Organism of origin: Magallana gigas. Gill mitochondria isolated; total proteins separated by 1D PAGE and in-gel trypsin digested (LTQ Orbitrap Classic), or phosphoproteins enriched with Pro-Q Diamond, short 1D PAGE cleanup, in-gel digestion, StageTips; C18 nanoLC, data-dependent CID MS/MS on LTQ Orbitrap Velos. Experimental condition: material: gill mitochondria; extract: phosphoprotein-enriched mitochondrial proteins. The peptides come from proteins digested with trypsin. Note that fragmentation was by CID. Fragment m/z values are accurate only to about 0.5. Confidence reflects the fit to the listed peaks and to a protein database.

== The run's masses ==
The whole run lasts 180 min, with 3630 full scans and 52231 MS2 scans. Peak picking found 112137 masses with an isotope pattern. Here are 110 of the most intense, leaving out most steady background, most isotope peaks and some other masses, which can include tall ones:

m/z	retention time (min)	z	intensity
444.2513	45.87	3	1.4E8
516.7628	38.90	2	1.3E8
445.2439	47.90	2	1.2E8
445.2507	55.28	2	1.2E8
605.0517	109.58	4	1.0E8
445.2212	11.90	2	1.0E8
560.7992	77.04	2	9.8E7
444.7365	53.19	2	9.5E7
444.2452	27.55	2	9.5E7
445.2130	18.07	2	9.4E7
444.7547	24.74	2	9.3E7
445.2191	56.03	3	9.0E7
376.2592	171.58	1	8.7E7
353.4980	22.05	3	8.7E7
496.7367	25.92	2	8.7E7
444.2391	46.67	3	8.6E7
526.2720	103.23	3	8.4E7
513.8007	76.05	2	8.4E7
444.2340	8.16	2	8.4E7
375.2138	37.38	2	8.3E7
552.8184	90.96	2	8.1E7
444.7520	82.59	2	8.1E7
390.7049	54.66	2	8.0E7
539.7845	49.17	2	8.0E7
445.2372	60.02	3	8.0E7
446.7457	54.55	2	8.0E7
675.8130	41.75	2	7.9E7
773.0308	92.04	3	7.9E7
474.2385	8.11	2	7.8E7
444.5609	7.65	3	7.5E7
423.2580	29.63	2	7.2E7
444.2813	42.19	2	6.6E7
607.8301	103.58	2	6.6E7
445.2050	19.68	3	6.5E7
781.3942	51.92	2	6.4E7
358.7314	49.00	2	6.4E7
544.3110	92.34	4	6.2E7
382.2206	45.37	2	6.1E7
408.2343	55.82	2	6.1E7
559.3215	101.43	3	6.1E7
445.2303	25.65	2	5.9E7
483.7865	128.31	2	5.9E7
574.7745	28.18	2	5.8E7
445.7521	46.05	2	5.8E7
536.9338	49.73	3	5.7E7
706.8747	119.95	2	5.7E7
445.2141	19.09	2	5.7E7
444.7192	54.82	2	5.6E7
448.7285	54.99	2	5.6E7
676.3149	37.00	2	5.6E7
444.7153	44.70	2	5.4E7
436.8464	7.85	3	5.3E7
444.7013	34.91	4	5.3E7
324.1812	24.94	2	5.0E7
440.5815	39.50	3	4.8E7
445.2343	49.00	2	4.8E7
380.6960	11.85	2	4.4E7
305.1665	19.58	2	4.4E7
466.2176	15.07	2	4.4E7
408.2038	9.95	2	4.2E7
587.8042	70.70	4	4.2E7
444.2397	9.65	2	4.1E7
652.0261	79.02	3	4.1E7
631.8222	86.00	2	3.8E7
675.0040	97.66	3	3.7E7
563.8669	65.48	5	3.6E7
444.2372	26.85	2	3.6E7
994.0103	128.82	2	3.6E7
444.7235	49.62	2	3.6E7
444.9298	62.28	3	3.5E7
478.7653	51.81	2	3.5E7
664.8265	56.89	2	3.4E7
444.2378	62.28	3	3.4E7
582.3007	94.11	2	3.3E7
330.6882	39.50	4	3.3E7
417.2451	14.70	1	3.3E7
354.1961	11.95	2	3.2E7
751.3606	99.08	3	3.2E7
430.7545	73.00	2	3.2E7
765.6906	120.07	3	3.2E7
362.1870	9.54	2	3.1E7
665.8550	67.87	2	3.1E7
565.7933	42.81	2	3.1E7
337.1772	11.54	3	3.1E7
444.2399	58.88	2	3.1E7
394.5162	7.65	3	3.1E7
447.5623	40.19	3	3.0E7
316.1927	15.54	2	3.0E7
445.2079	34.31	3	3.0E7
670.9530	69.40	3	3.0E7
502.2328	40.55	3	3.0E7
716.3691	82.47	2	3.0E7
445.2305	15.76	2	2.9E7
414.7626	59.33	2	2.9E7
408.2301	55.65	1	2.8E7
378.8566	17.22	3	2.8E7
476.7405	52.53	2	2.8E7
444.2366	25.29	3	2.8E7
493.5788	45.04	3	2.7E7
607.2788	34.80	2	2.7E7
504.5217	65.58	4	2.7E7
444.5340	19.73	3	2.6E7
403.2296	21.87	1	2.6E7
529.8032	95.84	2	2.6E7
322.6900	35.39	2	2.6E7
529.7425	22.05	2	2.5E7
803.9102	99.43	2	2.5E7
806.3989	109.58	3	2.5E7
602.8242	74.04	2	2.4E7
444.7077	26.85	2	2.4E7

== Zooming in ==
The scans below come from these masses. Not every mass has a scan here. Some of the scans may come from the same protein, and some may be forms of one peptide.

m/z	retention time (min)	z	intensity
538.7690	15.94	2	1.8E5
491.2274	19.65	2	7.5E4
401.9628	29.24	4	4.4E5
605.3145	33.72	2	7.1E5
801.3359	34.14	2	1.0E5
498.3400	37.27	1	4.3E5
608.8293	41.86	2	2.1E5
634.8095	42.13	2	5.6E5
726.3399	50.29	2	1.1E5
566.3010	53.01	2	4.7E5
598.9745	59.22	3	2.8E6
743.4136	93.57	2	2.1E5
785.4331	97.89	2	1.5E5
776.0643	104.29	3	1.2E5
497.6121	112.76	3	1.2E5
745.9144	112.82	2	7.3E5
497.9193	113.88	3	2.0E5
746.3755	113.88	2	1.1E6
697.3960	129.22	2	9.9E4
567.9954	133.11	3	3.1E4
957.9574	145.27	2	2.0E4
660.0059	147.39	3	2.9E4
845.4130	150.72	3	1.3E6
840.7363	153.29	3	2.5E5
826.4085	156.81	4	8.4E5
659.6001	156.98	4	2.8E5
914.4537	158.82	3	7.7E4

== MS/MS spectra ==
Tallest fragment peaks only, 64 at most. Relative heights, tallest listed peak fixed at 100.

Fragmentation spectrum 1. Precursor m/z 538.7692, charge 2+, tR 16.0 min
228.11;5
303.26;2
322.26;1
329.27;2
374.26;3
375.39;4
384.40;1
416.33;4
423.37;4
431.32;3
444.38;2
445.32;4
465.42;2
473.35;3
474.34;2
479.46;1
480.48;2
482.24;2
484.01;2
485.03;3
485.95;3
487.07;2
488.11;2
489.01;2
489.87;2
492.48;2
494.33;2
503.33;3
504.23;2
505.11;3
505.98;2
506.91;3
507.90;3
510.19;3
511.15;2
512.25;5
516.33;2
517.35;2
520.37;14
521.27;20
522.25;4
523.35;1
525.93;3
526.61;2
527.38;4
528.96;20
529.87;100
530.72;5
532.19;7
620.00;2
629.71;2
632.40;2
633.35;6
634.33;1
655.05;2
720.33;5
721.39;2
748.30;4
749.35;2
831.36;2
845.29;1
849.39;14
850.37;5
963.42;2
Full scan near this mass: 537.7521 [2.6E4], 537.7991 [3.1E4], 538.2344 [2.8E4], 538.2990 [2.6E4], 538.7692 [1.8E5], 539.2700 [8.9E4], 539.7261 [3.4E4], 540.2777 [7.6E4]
Labelled peaks: 228.11 is b2, 329.27 is b3, 374.26 is y3, 445.32 is y4, 527.38 is b5-H2O, 529.87 is precursor-H2O^2+, 532.19 is y5, 633.35 is y6, 634.33 is y6 M+1, 748.30 is y7, 749.35 is y7 M+1, 849.39 is y8, 850.37 is y8 M+1
Putative peptide: INTDTSAAQR
Probability: 0.99

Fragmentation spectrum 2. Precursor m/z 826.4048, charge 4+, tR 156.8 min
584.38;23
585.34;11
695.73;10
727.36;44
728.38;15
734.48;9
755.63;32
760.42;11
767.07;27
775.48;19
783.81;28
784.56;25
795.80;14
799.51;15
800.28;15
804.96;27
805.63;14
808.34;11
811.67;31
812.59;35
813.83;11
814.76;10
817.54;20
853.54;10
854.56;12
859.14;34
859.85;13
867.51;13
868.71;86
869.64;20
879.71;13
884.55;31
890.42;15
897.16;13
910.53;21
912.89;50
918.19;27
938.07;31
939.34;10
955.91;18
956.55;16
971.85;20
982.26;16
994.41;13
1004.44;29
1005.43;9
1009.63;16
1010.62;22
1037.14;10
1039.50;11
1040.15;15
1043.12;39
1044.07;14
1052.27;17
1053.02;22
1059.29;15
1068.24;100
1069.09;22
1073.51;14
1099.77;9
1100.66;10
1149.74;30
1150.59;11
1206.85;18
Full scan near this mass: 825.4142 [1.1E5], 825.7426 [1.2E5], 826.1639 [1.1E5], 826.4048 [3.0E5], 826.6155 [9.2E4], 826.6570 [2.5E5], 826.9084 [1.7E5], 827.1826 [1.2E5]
Labelled peaks: 584.38 is b9^2+, 727.36 is b6, 728.38 is b6 M+1, 734.48 is b12^2+, 755.63 is y14^2+, 760.42 is y7, 812.59 is y15^2+, 817.54 is y8, 868.71 is y16^2+, 890.42 is b7, 897.16 is b15^2+, 1004.44 is b8, 1005.43 is b8 M+1, 1040.15 is y19^2+
Putative peptide: HFDDLVYNYGDQVLIN[Deamidated]LINHTGGEGQLEK
Probability: 0.30
Alternatives: HFDDLVYNYGDQVLINLINHTGGEGQLEK as its M+1 isotope (0.25); HFDDLVYNYGDQVLINLIN[Deamidated]HTGGEGQLEK (0.20); HFDDLVYN[Deamidated]YGDQVLINLINHTGGEGQLEK (0.15)

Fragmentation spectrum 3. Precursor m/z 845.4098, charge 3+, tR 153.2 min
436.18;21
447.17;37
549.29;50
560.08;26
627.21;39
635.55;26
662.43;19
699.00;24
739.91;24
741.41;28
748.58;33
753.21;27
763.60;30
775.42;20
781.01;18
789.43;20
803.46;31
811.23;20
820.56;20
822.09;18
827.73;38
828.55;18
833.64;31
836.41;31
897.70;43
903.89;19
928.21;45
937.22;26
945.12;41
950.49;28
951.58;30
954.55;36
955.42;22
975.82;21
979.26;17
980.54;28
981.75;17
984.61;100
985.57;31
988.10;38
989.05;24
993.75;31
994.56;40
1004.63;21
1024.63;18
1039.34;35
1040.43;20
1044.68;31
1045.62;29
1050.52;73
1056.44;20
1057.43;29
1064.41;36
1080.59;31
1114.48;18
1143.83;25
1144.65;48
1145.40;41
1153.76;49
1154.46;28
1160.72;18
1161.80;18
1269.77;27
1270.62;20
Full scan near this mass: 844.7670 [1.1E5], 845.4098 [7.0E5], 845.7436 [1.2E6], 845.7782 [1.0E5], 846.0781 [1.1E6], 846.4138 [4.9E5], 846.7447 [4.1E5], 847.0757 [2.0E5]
Labelled peaks: 436.18 is y3, 549.29 is y4, 627.21 is b6, 662.43 is y5, 699.00 is b12^2+, 741.41 is b7, 748.58 is b13^2+, 763.60 is y6, 822.09 is b14^2+, 897.70 is y14^2+, 937.22 is b16^2+, 950.49 is b9-NH3, 954.55 is y15^2+, 984.61 is b17-H2O^2+, 993.75 is b17^2+, 1039.34 is y8, 1040.43 is y8 M+1, 1050.52 is b18^2+
Putative peptide: VINNSVNPEWNEVFETIIDC[Propionamide]K
Probability: 0.70

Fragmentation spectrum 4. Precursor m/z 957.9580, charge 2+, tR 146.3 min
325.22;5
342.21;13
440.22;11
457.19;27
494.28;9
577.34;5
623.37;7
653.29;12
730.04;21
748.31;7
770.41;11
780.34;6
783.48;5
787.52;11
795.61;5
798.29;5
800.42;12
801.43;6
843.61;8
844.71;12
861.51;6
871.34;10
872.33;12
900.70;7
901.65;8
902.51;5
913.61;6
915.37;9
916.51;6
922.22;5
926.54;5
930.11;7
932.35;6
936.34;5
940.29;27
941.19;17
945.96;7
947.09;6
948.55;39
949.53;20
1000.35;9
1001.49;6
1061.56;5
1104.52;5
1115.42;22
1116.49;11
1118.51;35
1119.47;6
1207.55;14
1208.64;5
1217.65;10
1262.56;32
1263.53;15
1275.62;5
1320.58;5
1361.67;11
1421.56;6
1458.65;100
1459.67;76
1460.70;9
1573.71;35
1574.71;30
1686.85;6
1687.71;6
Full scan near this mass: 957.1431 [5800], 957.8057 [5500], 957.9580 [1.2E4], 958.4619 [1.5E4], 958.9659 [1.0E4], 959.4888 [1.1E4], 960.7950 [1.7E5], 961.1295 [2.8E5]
Labelled peaks: 325.22 is b3-NH3, 342.21 is b3, 440.22 is b4-NH3, 457.19 is b4, 494.28 is y4, 623.37 is y5, 653.29 is b6, 730.04 is y12^2+, 770.41 is y6, 783.48 is b7-NH3, 787.52 is y13^2+, 800.42 is b7, 801.43 is b7 M+1, 871.34 is y7, 915.37 is b8, 916.51 is b8 M+1, 948.55 is precursor-H2O^2+, 1000.35 is y8, 1001.49 is y8 M+1, 1115.42 is y9, 1116.49 is y9 M+1, 1262.56 is y10, 1263.53 is y10 M+1, 1275.62 is b11-NH3, 1361.67 is y11, 1421.56 is b12, 1458.65 is y12, 1459.67 is y12 M+1, 1573.71 is y13, 1574.71 is y13 M+1, 1686.85 is y14, 1687.71 is y14 M+1
Putative peptide: NNLDPVFDETFEFSLK
Probability: 0.99

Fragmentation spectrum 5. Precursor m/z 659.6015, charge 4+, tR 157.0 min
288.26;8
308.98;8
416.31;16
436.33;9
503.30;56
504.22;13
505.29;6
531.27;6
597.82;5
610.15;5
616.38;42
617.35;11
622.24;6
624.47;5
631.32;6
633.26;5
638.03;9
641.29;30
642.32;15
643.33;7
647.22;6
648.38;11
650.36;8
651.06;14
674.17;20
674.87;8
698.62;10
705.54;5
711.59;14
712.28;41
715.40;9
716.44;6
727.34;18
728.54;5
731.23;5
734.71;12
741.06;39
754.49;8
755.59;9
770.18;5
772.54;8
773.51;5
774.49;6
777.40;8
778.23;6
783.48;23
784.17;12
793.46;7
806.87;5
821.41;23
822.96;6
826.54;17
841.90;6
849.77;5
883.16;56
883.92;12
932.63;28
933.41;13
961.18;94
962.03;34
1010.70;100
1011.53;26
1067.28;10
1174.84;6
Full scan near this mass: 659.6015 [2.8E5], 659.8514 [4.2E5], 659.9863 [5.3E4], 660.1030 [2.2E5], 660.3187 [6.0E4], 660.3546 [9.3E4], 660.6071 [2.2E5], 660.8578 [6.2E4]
Labelled peaks: 288.26 is y2, 416.31 is y3, 436.33 is y8^2+, 503.30 is y4, 504.22 is y4 M+1, 616.38 is y5, 617.35 is y5 M+1, 641.29 is b18^3+, 674.17 is b19^3+, 705.54 is b13^2+, 715.40 is y6, 741.06 is b21^3+, 754.49 is y7-H2O, 770.18 is b14^2+, 772.54 is y7, 773.51 is y7 M+1, 783.48 is b22^3+, 821.41 is b23^3+, 826.54 is b15^2+, 883.16 is b16^2+, 932.63 is b17^2+, 961.18 is b18^2+, 1010.70 is b19^2+, 1067.28 is b20^2+, 1174.84 is b22^2+
Putative peptide: YAETSAALNHHVDELLVGVLSQIR
Probability: 0.98

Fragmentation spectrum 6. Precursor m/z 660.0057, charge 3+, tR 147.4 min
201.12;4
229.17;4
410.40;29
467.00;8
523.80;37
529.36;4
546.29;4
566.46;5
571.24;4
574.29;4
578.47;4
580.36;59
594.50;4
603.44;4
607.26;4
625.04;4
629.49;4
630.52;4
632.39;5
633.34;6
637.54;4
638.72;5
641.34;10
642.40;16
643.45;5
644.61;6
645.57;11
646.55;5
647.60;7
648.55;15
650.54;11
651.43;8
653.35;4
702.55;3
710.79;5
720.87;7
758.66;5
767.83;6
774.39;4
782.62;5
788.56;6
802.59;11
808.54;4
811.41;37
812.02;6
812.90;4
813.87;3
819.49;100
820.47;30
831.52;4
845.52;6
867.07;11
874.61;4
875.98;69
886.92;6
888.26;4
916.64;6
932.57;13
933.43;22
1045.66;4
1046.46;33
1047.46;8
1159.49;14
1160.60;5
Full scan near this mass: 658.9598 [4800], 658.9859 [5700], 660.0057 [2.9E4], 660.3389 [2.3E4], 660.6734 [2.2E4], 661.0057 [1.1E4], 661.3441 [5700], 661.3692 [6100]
Labelled peaks: 229.17 is y2-NH3, 410.40 is y7^2+, 467.00 is y8^2+ or b9^2+, 523.80 is b10^2+ or y9^2+, 580.36 is b11^2+ or y10^2+, 702.55 is b13^2+, 788.56 is y14^2+, 802.59 is b15^2+, 819.49 is y7, 820.47 is y7 M+1, 867.07 is b16^2+, 916.64 is b17^2+, 932.57 is y8, 933.43 is b9, 1045.66 is y9, 1046.46 is b10, 1047.46 is b10 M+1, 1159.49 is b11, 1160.60 is b11 M+1
Putative peptide: SGEEDSSQILIPFISEVK
Probability: 0.90

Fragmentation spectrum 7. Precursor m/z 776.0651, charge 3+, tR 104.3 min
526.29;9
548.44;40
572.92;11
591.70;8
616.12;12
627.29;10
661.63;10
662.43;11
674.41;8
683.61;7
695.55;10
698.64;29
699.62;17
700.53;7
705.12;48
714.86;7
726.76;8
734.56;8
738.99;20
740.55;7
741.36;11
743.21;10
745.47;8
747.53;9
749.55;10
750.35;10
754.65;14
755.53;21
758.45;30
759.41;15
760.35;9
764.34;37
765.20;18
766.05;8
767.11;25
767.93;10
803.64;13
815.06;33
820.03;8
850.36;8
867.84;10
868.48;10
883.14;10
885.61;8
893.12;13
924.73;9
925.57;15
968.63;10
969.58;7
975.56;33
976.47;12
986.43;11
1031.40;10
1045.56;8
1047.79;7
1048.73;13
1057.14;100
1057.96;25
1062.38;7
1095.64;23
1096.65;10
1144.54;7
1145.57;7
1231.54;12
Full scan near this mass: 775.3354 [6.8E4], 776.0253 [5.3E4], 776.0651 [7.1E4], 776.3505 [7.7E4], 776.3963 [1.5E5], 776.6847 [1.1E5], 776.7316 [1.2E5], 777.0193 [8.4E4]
Labelled peaks: 548.44 is y10^2+, 572.92 is b11^2+, 591.70 is y11^2+, 674.41 is b7, 698.64 is y6, 699.62 is y6 M+1, 705.12 is y13^2+, 815.06 is b16^2+, 1031.40 is b10, 1095.64 is y10, 1096.65 is y10 M+1, 1144.54 is b11, 1231.54 is b12
Putative peptide: TGGDTLEDQNLSPSNVPVIVE[Methyl]K
Probability: 0.35

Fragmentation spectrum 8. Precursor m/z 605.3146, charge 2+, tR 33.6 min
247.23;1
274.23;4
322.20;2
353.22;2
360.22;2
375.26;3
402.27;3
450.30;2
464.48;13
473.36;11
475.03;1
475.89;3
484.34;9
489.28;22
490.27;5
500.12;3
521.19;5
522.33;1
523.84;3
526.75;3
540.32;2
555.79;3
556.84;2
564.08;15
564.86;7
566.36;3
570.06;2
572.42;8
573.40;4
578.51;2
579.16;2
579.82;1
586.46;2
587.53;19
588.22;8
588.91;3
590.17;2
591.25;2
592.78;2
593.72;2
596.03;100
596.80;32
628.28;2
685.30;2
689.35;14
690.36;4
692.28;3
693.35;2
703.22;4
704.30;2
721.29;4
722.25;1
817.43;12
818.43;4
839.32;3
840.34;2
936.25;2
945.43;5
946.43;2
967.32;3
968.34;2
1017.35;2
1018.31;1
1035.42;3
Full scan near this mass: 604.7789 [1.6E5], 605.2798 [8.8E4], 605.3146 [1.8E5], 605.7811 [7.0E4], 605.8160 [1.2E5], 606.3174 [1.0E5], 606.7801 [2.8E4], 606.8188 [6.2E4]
Labelled peaks: 274.23 is b3, 375.26 is b4, 402.27 is y3, 489.28 is b5, 490.27 is b5 M+1, 588.22 is b6, 596.03 is precursor-H2O^2+, 721.29 is y6, 722.25 is y6 M+1, 817.43 is y7-H2O, 1017.35 is b10-H2O, 1018.31 is b10-H2O M+1, 1035.42 is b10
Putative peptide: GTDTNVGYVKR
Probability: 0.99

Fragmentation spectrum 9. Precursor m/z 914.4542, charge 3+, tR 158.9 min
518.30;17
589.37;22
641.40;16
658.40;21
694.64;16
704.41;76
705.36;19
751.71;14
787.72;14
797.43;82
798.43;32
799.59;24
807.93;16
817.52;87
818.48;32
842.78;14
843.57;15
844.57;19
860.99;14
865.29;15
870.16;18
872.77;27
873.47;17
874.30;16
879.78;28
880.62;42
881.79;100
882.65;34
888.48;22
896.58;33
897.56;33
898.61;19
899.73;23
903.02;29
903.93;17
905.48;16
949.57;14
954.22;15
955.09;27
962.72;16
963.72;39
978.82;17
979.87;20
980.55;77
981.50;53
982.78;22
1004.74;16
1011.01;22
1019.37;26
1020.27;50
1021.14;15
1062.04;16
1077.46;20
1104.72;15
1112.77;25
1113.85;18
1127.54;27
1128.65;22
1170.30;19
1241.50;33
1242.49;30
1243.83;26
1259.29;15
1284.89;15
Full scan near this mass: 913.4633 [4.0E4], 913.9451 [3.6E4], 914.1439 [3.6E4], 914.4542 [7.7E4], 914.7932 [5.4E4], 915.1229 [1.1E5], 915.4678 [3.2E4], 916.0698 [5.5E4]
Labelled peaks: 518.30 is y4, 589.37 is y5, 641.40 is b6-NH3, 658.40 is b6, 694.64 is b12^2+, 704.41 is y6, 705.36 is y6 M+1, 807.93 is b14^2+, 817.52 is y7, 818.48 is y7 M+1, 881.79 is b15^2+, 954.22 is b16-H2O^2+, 978.82 is y16^2+, 980.55 is y8, 981.50 is y8 M+1, 1112.77 is b19^2+, 1127.54 is y9, 1128.65 is y9 M+1, 1170.30 is b20^2+, 1241.50 is y10, 1242.49 is y10 M+1
Putative peptide: GELMNIKPFEDLLNFYIDADDLR
Probability: 0.99

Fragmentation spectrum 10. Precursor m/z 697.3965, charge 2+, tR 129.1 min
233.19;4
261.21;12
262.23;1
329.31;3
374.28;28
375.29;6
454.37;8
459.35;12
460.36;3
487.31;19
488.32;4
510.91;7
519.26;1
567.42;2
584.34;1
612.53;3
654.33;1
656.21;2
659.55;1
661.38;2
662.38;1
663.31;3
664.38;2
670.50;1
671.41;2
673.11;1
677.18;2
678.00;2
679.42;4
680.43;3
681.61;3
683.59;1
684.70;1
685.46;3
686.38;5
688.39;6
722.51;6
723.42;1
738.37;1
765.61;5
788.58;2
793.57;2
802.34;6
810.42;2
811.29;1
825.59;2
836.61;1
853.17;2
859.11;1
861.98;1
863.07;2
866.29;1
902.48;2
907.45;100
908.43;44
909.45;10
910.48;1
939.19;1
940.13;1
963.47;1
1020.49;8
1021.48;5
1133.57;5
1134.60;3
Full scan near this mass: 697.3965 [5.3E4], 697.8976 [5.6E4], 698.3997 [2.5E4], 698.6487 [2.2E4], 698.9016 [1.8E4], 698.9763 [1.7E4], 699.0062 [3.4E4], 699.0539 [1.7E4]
Labelled peaks: 233.19 is a2, 261.21 is b2, 374.28 is b3, 375.29 is b3 M+1, 454.37 is y9^2+, 459.35 is a4, 487.31 is b4, 488.32 is b4 M+1, 510.91 is y10^2+, 663.31 is y7, 688.39 is precursor-H2O^2+, 788.58 is b7, 907.45 is y9, 908.43 is y9 M+1, 1020.49 is y10, 1021.48 is y10 M+1, 1133.57 is y11
Putative peptide: FLIIPFGSSSIGR
Probability: 0.99

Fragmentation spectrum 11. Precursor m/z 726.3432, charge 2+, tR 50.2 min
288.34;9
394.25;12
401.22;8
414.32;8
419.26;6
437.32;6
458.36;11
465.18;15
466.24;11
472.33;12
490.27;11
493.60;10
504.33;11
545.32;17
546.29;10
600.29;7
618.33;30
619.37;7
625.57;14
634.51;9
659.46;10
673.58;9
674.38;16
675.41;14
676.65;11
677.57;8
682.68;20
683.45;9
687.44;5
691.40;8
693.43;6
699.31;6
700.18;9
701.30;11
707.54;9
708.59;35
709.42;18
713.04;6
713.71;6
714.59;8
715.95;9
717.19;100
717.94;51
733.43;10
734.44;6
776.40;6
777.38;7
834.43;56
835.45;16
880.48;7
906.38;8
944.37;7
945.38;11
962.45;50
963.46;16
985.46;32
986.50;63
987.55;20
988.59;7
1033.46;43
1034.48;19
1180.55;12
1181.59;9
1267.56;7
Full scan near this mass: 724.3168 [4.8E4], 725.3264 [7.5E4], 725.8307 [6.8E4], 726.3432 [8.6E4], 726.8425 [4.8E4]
Labelled peaks: 288.34 is y2, 401.22 is b4-H2O, 419.26 is b4, 472.33 is b5-H2O, 490.27 is b5, 504.33 is y4, 618.33 is y5 or b6, 634.51 is y11^2+, 691.40 is a7, 701.30 is b7-H2O, 717.19 is precursor-H2O^2+, 733.43 is y6, 734.44 is y6 M+1, 834.43 is y7, 835.45 is y7 M+1, 944.37 is y8-H2O, 962.45 is y8, 963.46 is y8 M+1, 1033.46 is y9, 1034.48 is y9 M+1, 1180.55 is y10, 1181.59 is y10 M+1, 1267.56 is y11
Putative peptide: SPSFAQTDNSEIR
Probability: 0.99

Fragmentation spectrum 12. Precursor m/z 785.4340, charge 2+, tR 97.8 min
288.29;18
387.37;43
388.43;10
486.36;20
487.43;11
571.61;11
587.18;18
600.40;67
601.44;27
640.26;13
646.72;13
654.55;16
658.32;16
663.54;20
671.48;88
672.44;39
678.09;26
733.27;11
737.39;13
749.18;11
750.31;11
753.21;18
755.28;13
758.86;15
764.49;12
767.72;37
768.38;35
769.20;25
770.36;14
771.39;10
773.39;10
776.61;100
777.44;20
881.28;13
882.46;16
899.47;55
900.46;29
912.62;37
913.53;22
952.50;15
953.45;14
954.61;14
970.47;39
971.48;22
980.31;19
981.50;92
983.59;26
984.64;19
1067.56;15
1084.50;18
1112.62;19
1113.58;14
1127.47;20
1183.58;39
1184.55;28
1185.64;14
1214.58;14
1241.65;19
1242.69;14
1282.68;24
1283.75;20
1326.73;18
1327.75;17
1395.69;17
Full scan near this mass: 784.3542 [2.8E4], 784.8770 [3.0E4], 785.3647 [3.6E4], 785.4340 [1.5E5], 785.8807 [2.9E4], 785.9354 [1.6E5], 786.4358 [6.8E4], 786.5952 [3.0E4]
Labelled peaks: 288.29 is y2, 387.37 is y3, 388.43 is y3 M+1, 486.36 is y4, 587.18 is b5, 600.40 is y5, 601.44 is y5 M+1, 640.26 is b6-H2O, 658.32 is b6, 671.48 is y6, 672.44 is y6 M+1, 678.09 is y12^2+, 768.38 is b7-H2O, 776.61 is precursor-H2O^2+, 882.46 is b8-NH3, 899.47 is b8, 900.46 is b8 M+1, 912.62 is y8, 913.53 is y8 M+1, 952.50 is b9-H2O, 970.47 is b9, 971.48 is b9 M+1, 983.59 is y9, 984.64 is y9 M+1, 1067.56 is b10-NH3, 1084.50 is b10, 1112.62 is y10, 1113.58 is y10 M+1, 1183.58 is b11, 1184.55 is b11 M+1, 1241.65 is y11, 1242.69 is y11 M+1, 1282.68 is b12, 1283.75 is b12 M+1, 1395.69 is b13
Putative peptide: SQIEEAQLANVVLR
Probability: 0.99

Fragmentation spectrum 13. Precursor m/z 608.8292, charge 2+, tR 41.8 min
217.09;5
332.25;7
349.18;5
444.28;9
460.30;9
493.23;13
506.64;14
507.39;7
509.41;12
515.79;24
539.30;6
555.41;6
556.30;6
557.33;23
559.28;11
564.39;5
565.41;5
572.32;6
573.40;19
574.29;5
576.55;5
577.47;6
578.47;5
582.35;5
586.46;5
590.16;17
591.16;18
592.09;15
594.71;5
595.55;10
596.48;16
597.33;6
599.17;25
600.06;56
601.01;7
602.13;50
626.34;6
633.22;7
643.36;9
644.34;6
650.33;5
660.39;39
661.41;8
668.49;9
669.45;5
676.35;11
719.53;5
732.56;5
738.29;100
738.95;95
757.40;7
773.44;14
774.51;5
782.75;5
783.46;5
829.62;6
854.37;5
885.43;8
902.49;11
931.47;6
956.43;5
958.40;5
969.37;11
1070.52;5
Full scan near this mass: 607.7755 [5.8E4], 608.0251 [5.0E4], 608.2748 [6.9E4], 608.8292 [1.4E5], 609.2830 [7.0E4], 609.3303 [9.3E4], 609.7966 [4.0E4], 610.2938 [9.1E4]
Labelled peaks: 332.25 is y3, 444.28 is b4, 460.30 is y4, 515.79 is y9^2+, 539.30 is b5-H2O, 557.33 is b5, 559.28 is y10^2+, 573.40 is y5, 574.29 is y5 M+1, 600.06 is precursor-H2O^2+, 626.34 is b6-H2O, 643.36 is y6-NH3, 644.34 is b6, 660.39 is y6, 661.41 is y6 M+1, 757.40 is b7, 773.44 is y7, 774.51 is y7 M+1, 885.43 is b8, 902.49 is y8, 956.43 is b9, 1070.52 is b10
Putative peptide: VSQEISLQANK
Probability: 0.99

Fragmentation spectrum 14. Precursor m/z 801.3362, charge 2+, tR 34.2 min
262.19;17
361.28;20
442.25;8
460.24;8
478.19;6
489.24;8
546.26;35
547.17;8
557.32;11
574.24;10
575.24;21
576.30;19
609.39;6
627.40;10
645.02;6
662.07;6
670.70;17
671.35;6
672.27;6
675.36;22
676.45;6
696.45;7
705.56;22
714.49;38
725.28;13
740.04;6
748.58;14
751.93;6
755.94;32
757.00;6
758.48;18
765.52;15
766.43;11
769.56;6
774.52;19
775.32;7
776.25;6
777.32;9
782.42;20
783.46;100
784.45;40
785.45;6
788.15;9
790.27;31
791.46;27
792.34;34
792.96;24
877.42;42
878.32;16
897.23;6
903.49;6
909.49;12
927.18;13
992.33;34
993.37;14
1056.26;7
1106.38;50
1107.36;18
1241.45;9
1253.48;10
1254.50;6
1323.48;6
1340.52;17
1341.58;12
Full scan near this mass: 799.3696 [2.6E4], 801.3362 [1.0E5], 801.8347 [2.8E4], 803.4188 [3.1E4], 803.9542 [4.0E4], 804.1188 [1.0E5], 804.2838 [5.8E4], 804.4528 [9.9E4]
Labelled peaks: 262.19 is y2 or b3, 361.28 is y3, 478.19 is b5-H2O, 489.24 is y4, 546.26 is y5, 547.17 is y5 M+1, 627.40 is y11^2+, 670.70 is y12^2+, 675.36 is y6, 676.45 is y6 M+1, 714.49 is y13^2+, 725.28 is b7, 790.27 is y7, 792.34 is precursor-H2O^2+, 877.42 is y8, 878.32 is y8 M+1, 992.33 is y9, 993.37 is y9 M+1, 1056.26 is b10, 1106.38 is y10, 1107.36 is y10 M+1, 1241.45 is b12, 1253.48 is y11, 1254.50 is y11 M+1, 1340.52 is y12 or b13
Putative peptide: SSSSFNDSDEGQVSR
Probability: 0.99

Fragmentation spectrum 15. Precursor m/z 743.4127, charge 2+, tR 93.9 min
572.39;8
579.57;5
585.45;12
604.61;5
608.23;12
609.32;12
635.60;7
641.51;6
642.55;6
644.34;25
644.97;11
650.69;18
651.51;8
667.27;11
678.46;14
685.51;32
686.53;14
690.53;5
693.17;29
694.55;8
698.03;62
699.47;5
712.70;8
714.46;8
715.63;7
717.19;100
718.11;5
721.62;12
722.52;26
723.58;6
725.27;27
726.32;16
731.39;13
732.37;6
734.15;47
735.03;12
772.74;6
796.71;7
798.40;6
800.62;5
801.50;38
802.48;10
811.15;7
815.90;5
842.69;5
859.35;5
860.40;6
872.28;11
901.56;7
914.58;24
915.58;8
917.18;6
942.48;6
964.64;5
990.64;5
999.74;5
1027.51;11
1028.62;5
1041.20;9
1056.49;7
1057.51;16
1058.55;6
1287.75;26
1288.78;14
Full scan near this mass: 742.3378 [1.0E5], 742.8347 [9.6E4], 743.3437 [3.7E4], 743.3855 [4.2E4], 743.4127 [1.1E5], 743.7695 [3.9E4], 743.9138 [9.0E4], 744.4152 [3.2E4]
Labelled peaks: 572.39 is b5, 585.45 is y5, 644.34 is y11^2+, 685.51 is b6, 686.53 is b6 M+1, 693.17 is y12^2+, 714.46 is y6, 734.15 is precursor-H2O^2+, 801.50 is y7, 802.48 is y7 M+1, 901.56 is b8, 914.58 is y8, 915.58 is y8 M+1, 1027.51 is y9, 1028.62 is y9 M+1, 1287.75 is y11, 1288.78 is y11 M+1
Putative peptide: TPPYLISEPEVIK
Probability: 0.99

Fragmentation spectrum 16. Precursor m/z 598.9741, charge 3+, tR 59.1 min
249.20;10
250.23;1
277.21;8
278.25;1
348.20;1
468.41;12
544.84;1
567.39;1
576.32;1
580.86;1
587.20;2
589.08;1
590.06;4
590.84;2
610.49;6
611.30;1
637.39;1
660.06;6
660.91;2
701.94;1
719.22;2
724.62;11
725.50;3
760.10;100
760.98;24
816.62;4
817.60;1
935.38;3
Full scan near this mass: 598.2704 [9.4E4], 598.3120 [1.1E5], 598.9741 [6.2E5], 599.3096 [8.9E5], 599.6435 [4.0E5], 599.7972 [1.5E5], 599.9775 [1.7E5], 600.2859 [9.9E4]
Labelled peaks: no assignments
Putative peptide: no reliable match

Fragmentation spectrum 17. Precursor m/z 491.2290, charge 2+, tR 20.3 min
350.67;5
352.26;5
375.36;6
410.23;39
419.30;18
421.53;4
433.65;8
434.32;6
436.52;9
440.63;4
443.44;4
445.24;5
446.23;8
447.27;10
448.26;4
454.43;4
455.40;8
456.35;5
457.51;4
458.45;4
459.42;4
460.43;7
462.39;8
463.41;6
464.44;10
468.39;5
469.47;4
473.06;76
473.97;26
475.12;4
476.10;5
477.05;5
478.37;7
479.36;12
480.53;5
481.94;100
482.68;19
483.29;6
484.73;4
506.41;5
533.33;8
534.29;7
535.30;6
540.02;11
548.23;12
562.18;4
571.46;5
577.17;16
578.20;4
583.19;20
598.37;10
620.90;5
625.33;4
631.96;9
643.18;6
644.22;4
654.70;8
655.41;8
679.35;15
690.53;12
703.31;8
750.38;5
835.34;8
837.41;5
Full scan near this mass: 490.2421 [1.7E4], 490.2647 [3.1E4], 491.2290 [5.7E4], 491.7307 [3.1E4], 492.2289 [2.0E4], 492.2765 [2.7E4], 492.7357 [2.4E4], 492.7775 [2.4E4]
Labelled peaks: 410.23 is y7-H2O^2+, 419.30 is y7^2+, 434.32 is b5, 481.94 is precursor-H2O^2+, 548.23 is y4, 679.35 is y5, 750.38 is y6, 835.34 is b8, 837.41 is y7
Putative peptide: GSSAMC[Carbamidomethyl]QIK
Probability: 0.98

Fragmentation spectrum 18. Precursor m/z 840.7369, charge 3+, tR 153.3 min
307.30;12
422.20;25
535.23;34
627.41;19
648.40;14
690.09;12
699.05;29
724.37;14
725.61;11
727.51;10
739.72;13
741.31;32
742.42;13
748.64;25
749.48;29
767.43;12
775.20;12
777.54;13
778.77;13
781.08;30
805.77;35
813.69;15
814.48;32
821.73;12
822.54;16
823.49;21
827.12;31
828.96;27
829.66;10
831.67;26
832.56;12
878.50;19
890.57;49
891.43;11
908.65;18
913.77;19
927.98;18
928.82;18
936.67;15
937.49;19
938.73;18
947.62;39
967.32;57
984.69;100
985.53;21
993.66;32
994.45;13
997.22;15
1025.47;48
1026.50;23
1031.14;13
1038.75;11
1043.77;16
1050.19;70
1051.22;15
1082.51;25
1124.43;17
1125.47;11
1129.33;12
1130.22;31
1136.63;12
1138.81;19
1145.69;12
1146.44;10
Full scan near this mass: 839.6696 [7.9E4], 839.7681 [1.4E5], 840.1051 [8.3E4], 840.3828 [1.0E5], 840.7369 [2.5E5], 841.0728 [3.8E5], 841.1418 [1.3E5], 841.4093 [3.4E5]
Labelled peaks: 307.30 is y2, 422.20 is y3, 535.23 is y4, 627.41 is b6 or y10^2+, 648.40 is y5, 699.05 is b12^2+, 724.37 is b7-NH3, 741.31 is b7, 742.42 is b7 M+1, 748.64 is b13^2+, 749.48 is y6, 777.54 is y12^2+, 878.50 is y7, 890.57 is y14^2+, 947.62 is y15^2+, 967.32 is b9, 984.69 is b17-H2O^2+, 993.66 is b17^2+, 997.22 is y16^2+, 1025.47 is y8, 1026.50 is y8 M+1, 1050.19 is b18^2+, 1124.43 is y9, 1125.47 is y9 M+1
Putative peptide: VINNSVNPEWNEVFETIIDC[Carbamidomethyl]K
Probability: 0.99

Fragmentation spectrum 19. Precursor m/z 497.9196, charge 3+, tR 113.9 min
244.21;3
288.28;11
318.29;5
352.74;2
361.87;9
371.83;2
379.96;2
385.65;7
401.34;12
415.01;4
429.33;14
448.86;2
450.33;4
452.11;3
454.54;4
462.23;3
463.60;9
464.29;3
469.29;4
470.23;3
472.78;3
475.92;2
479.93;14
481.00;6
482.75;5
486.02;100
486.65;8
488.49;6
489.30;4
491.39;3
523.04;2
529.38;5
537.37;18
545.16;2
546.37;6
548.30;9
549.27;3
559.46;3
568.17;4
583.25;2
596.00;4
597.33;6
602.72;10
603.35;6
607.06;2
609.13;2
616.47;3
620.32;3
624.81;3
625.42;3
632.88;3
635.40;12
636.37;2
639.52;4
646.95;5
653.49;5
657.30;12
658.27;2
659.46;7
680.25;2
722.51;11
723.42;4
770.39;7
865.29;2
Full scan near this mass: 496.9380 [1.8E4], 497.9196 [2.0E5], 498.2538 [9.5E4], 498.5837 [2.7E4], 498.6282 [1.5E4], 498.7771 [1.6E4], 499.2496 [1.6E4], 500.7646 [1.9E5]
Labelled peaks: 288.28 is y2, 401.34 is y3 or b4, 488.49 is y4, 537.37 is b10-H2O^2+ or y9-H2O^2+, 602.72 is b11^2+ or y5
Putative peptide: MGLVMDGWNSLIR
Probability: 0.99

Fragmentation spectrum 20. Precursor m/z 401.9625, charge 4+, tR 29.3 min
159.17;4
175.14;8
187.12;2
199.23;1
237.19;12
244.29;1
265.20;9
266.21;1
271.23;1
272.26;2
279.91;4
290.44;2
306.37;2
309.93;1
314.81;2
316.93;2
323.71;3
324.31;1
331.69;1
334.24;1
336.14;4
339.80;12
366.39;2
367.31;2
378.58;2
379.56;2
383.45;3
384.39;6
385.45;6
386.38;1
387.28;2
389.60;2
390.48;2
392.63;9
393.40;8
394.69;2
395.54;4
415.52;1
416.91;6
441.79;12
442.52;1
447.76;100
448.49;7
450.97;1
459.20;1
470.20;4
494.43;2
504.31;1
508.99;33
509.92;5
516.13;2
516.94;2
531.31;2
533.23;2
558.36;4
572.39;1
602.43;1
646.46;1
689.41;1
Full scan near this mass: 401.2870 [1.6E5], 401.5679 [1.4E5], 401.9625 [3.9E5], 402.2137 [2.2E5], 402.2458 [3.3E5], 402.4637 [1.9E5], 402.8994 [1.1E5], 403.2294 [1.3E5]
Labelled peaks: 175.14 is y1, 323.71 is y6^2+, 416.91 is y8^2+
Putative peptide: KQESVNSVSSSSIPR
Probability: 0.99

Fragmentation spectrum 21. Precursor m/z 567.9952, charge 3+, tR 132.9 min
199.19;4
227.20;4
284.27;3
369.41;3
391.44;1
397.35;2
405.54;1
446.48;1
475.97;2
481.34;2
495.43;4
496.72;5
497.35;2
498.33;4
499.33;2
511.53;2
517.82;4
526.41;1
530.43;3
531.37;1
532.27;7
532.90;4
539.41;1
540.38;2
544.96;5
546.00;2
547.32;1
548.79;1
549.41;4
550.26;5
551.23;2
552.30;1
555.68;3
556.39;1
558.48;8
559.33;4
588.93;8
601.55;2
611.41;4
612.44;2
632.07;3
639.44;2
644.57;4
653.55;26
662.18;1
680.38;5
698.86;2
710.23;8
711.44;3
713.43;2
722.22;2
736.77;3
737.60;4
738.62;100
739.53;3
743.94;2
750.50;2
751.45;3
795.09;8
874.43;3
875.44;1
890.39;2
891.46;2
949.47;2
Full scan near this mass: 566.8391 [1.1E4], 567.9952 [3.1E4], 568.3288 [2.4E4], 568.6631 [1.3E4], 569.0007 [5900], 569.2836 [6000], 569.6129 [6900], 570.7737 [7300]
Labelled peaks: 227.20 is b2, 284.27 is b3, 496.72 is y8^2+, 588.93 is y10^2+, 653.55 is y11^2+, 710.23 is y12^2+ or b7, 738.62 is y13^2+, 795.09 is y14^2+
Putative peptide: ILGIELAPLHIPMER
Probability: 0.99

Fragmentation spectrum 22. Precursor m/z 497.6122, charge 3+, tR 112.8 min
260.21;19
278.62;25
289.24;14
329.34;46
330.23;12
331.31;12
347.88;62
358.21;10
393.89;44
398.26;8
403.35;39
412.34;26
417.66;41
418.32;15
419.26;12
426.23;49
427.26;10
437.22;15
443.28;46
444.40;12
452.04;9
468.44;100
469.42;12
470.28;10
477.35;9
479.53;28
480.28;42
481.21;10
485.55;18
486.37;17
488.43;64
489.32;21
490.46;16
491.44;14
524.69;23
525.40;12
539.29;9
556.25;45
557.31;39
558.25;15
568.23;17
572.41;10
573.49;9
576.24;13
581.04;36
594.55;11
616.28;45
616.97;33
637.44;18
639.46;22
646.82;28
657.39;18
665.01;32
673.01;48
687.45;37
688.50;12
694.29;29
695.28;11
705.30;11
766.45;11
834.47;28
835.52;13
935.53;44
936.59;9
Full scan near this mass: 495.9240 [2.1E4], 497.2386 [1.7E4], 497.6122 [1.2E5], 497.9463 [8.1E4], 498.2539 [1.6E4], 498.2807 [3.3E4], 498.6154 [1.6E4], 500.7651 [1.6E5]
Labelled peaks: 260.21 is y2, 329.34 is b7^2+, 331.31 is y3, 393.89 is b8-H2O^2+, 417.66 is y7^2+, 426.23 is b5-NH3 or y4-H2O, 443.28 is b5, 468.44 is y8^2+, 539.29 is b6-NH3, 556.25 is b6, 572.41 is y5, 581.04 is b11^2+, 616.28 is b12^2+, 657.39 is b7, 673.01 is b13^2+, 687.45 is y6, 688.50 is y6 M+1, 834.47 is y7, 835.52 is y7 M+1, 935.53 is y8, 936.59 is y8 M+1
Putative peptide: SGGQIITFDQLALK
Probability: 0.99

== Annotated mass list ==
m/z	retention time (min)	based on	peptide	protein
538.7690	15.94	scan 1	INTDTSAAQR	Arf-GAP with Rho-GAP domain, ANK repeat and PH domain-containing protein 2 (K1QXN2)
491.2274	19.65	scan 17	GSSAMC[Carbamidomethyl]QIK	Uncharacterized protein (A0A8W8HQ94)
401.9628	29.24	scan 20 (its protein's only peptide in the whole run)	KQESVNSVSSSSIPR	[histone H4]-N-methyl-L-lysine(20) N-methyltransferase (K1QSR8) (rests on one peptide)
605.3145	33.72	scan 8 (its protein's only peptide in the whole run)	GTDTNVGYVKR	Mutator-like transposase domain-containing protein (K1Q6J4) (rests on one peptide)
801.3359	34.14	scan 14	SSSSFNDSDEGQVSR	Arf-GAP with Rho-GAP domain, ANK repeat and PH domain-containing protein 2 (K1QXN2)
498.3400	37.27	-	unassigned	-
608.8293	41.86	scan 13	VSQEISLQANK	Phosphatidylinositol-3-phosphatase SAC1 (K1QAG7)
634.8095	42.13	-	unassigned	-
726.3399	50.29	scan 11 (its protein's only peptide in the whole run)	SPSFAQTDNSEIR	Methyltransferase FkbM domain-containing protein (A0A8W8JT30) (rests on one peptide)
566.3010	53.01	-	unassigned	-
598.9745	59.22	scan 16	unassigned	-
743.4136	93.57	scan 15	TPPYLISEPEVIK	[Pyruvate dehydrogenase [acetyl-transferring]]-phosphatase 1, mitochondrial (K1R5T0)
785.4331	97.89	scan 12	SQIEEAQLANVVLR	a variant or close relative of Extended synaptotagmin-2 (A0A8W8NU13)
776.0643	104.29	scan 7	TGGDTLEDQNLSPSNVPVIVE[Methyl]K (only a guess)	Arf-GAP with Rho-GAP domain, ANK repeat and PH domain-containing protein 2 (K1QXN2), if the peptide is right
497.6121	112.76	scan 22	SGGQIITFDQLALK	rpl18
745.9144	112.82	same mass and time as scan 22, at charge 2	SGGQIITFDQLALK	rpl18
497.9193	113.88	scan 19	MGLVMDGWNSLIR	Phosphatidylinositol-3-phosphatase SAC1 (K1QAG7)
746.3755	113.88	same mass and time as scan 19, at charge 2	MGLVMDGWNSLIR	Phosphatidylinositol-3-phosphatase SAC1 (K1QAG7)
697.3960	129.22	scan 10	FLIIPFGSSSIGR	Phosphofurin acidic cluster sorting protein 2 (A0A8W8IEZ0)
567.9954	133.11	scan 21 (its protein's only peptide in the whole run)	ILGIELAPLHIPMER	Acyltransferase (A0A8W8IV41) (rests on one peptide)
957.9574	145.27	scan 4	NNLDPVFDETFEFSLK	Extended synaptotagmin-2 (A0A8W8NU13)
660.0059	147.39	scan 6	SGEEDSSQILIPFISEVK	Phosphofurin acidic cluster sorting protein 2 (A0A8W8IEZ0)
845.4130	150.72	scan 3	VINNSVNPEWNEVFETIIDC[Propionamide]K (uncertain)	Extended synaptotagmin-2 (A0A8W8NU13), if the peptide is right
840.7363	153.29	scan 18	VINNSVNPEWNEVFETIIDC[Carbamidomethyl]K	Extended synaptotagmin-2 (A0A8W8NU13)
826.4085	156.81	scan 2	HFDDLVYNYGDQVLIN[Deamidated]LINHTGGEGQLEK (modification uncertain)	Phosphatidylinositol-3-phosphatase SAC1 (K1QAG7)
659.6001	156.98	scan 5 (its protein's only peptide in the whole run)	YAETSAALNHHVDELLVGVLSQIR	GTP-binding protein GEM (K1R6C0) (rests on one peptide)
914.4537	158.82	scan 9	GELMNIKPFEDLLNFYIDADDLR	Uncharacterized protein (A0A8W8IGH8)

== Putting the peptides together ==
- Scans 1 and 14: 2 peptides of Arf-GAP with Rho-GAP domain, ANK repeat and PH domain-containing protein 2 (CGI_10015741, K1QXN2, Magallana gigas). These scans cover residues 952-961 and 1047-1061 of its 1700 residues. Scan 7 may belong here too.
- Scans 2, 13 and 19: 3 peptides of Phosphatidylinositol-3-phosphatase SAC1 (CGI_10020097, K1QAG7, Magallana gigas). These scans cover residues 34-44, 289-317 and 466-478 of its 600 residues.
- Scans 4, 12 and 18: 3 peptides of Extended synaptotagmin-2 (A0A8W8NU13, Magallana gigas) or of its close relatives. Scan 3 may belong here too.
- Scans 6 and 10: 2 peptides of Phosphofurin acidic cluster sorting protein 2 (A0A8W8IEZ0, Magallana gigas). These scans cover residues 519-531 and 596-613 of its 827 residues.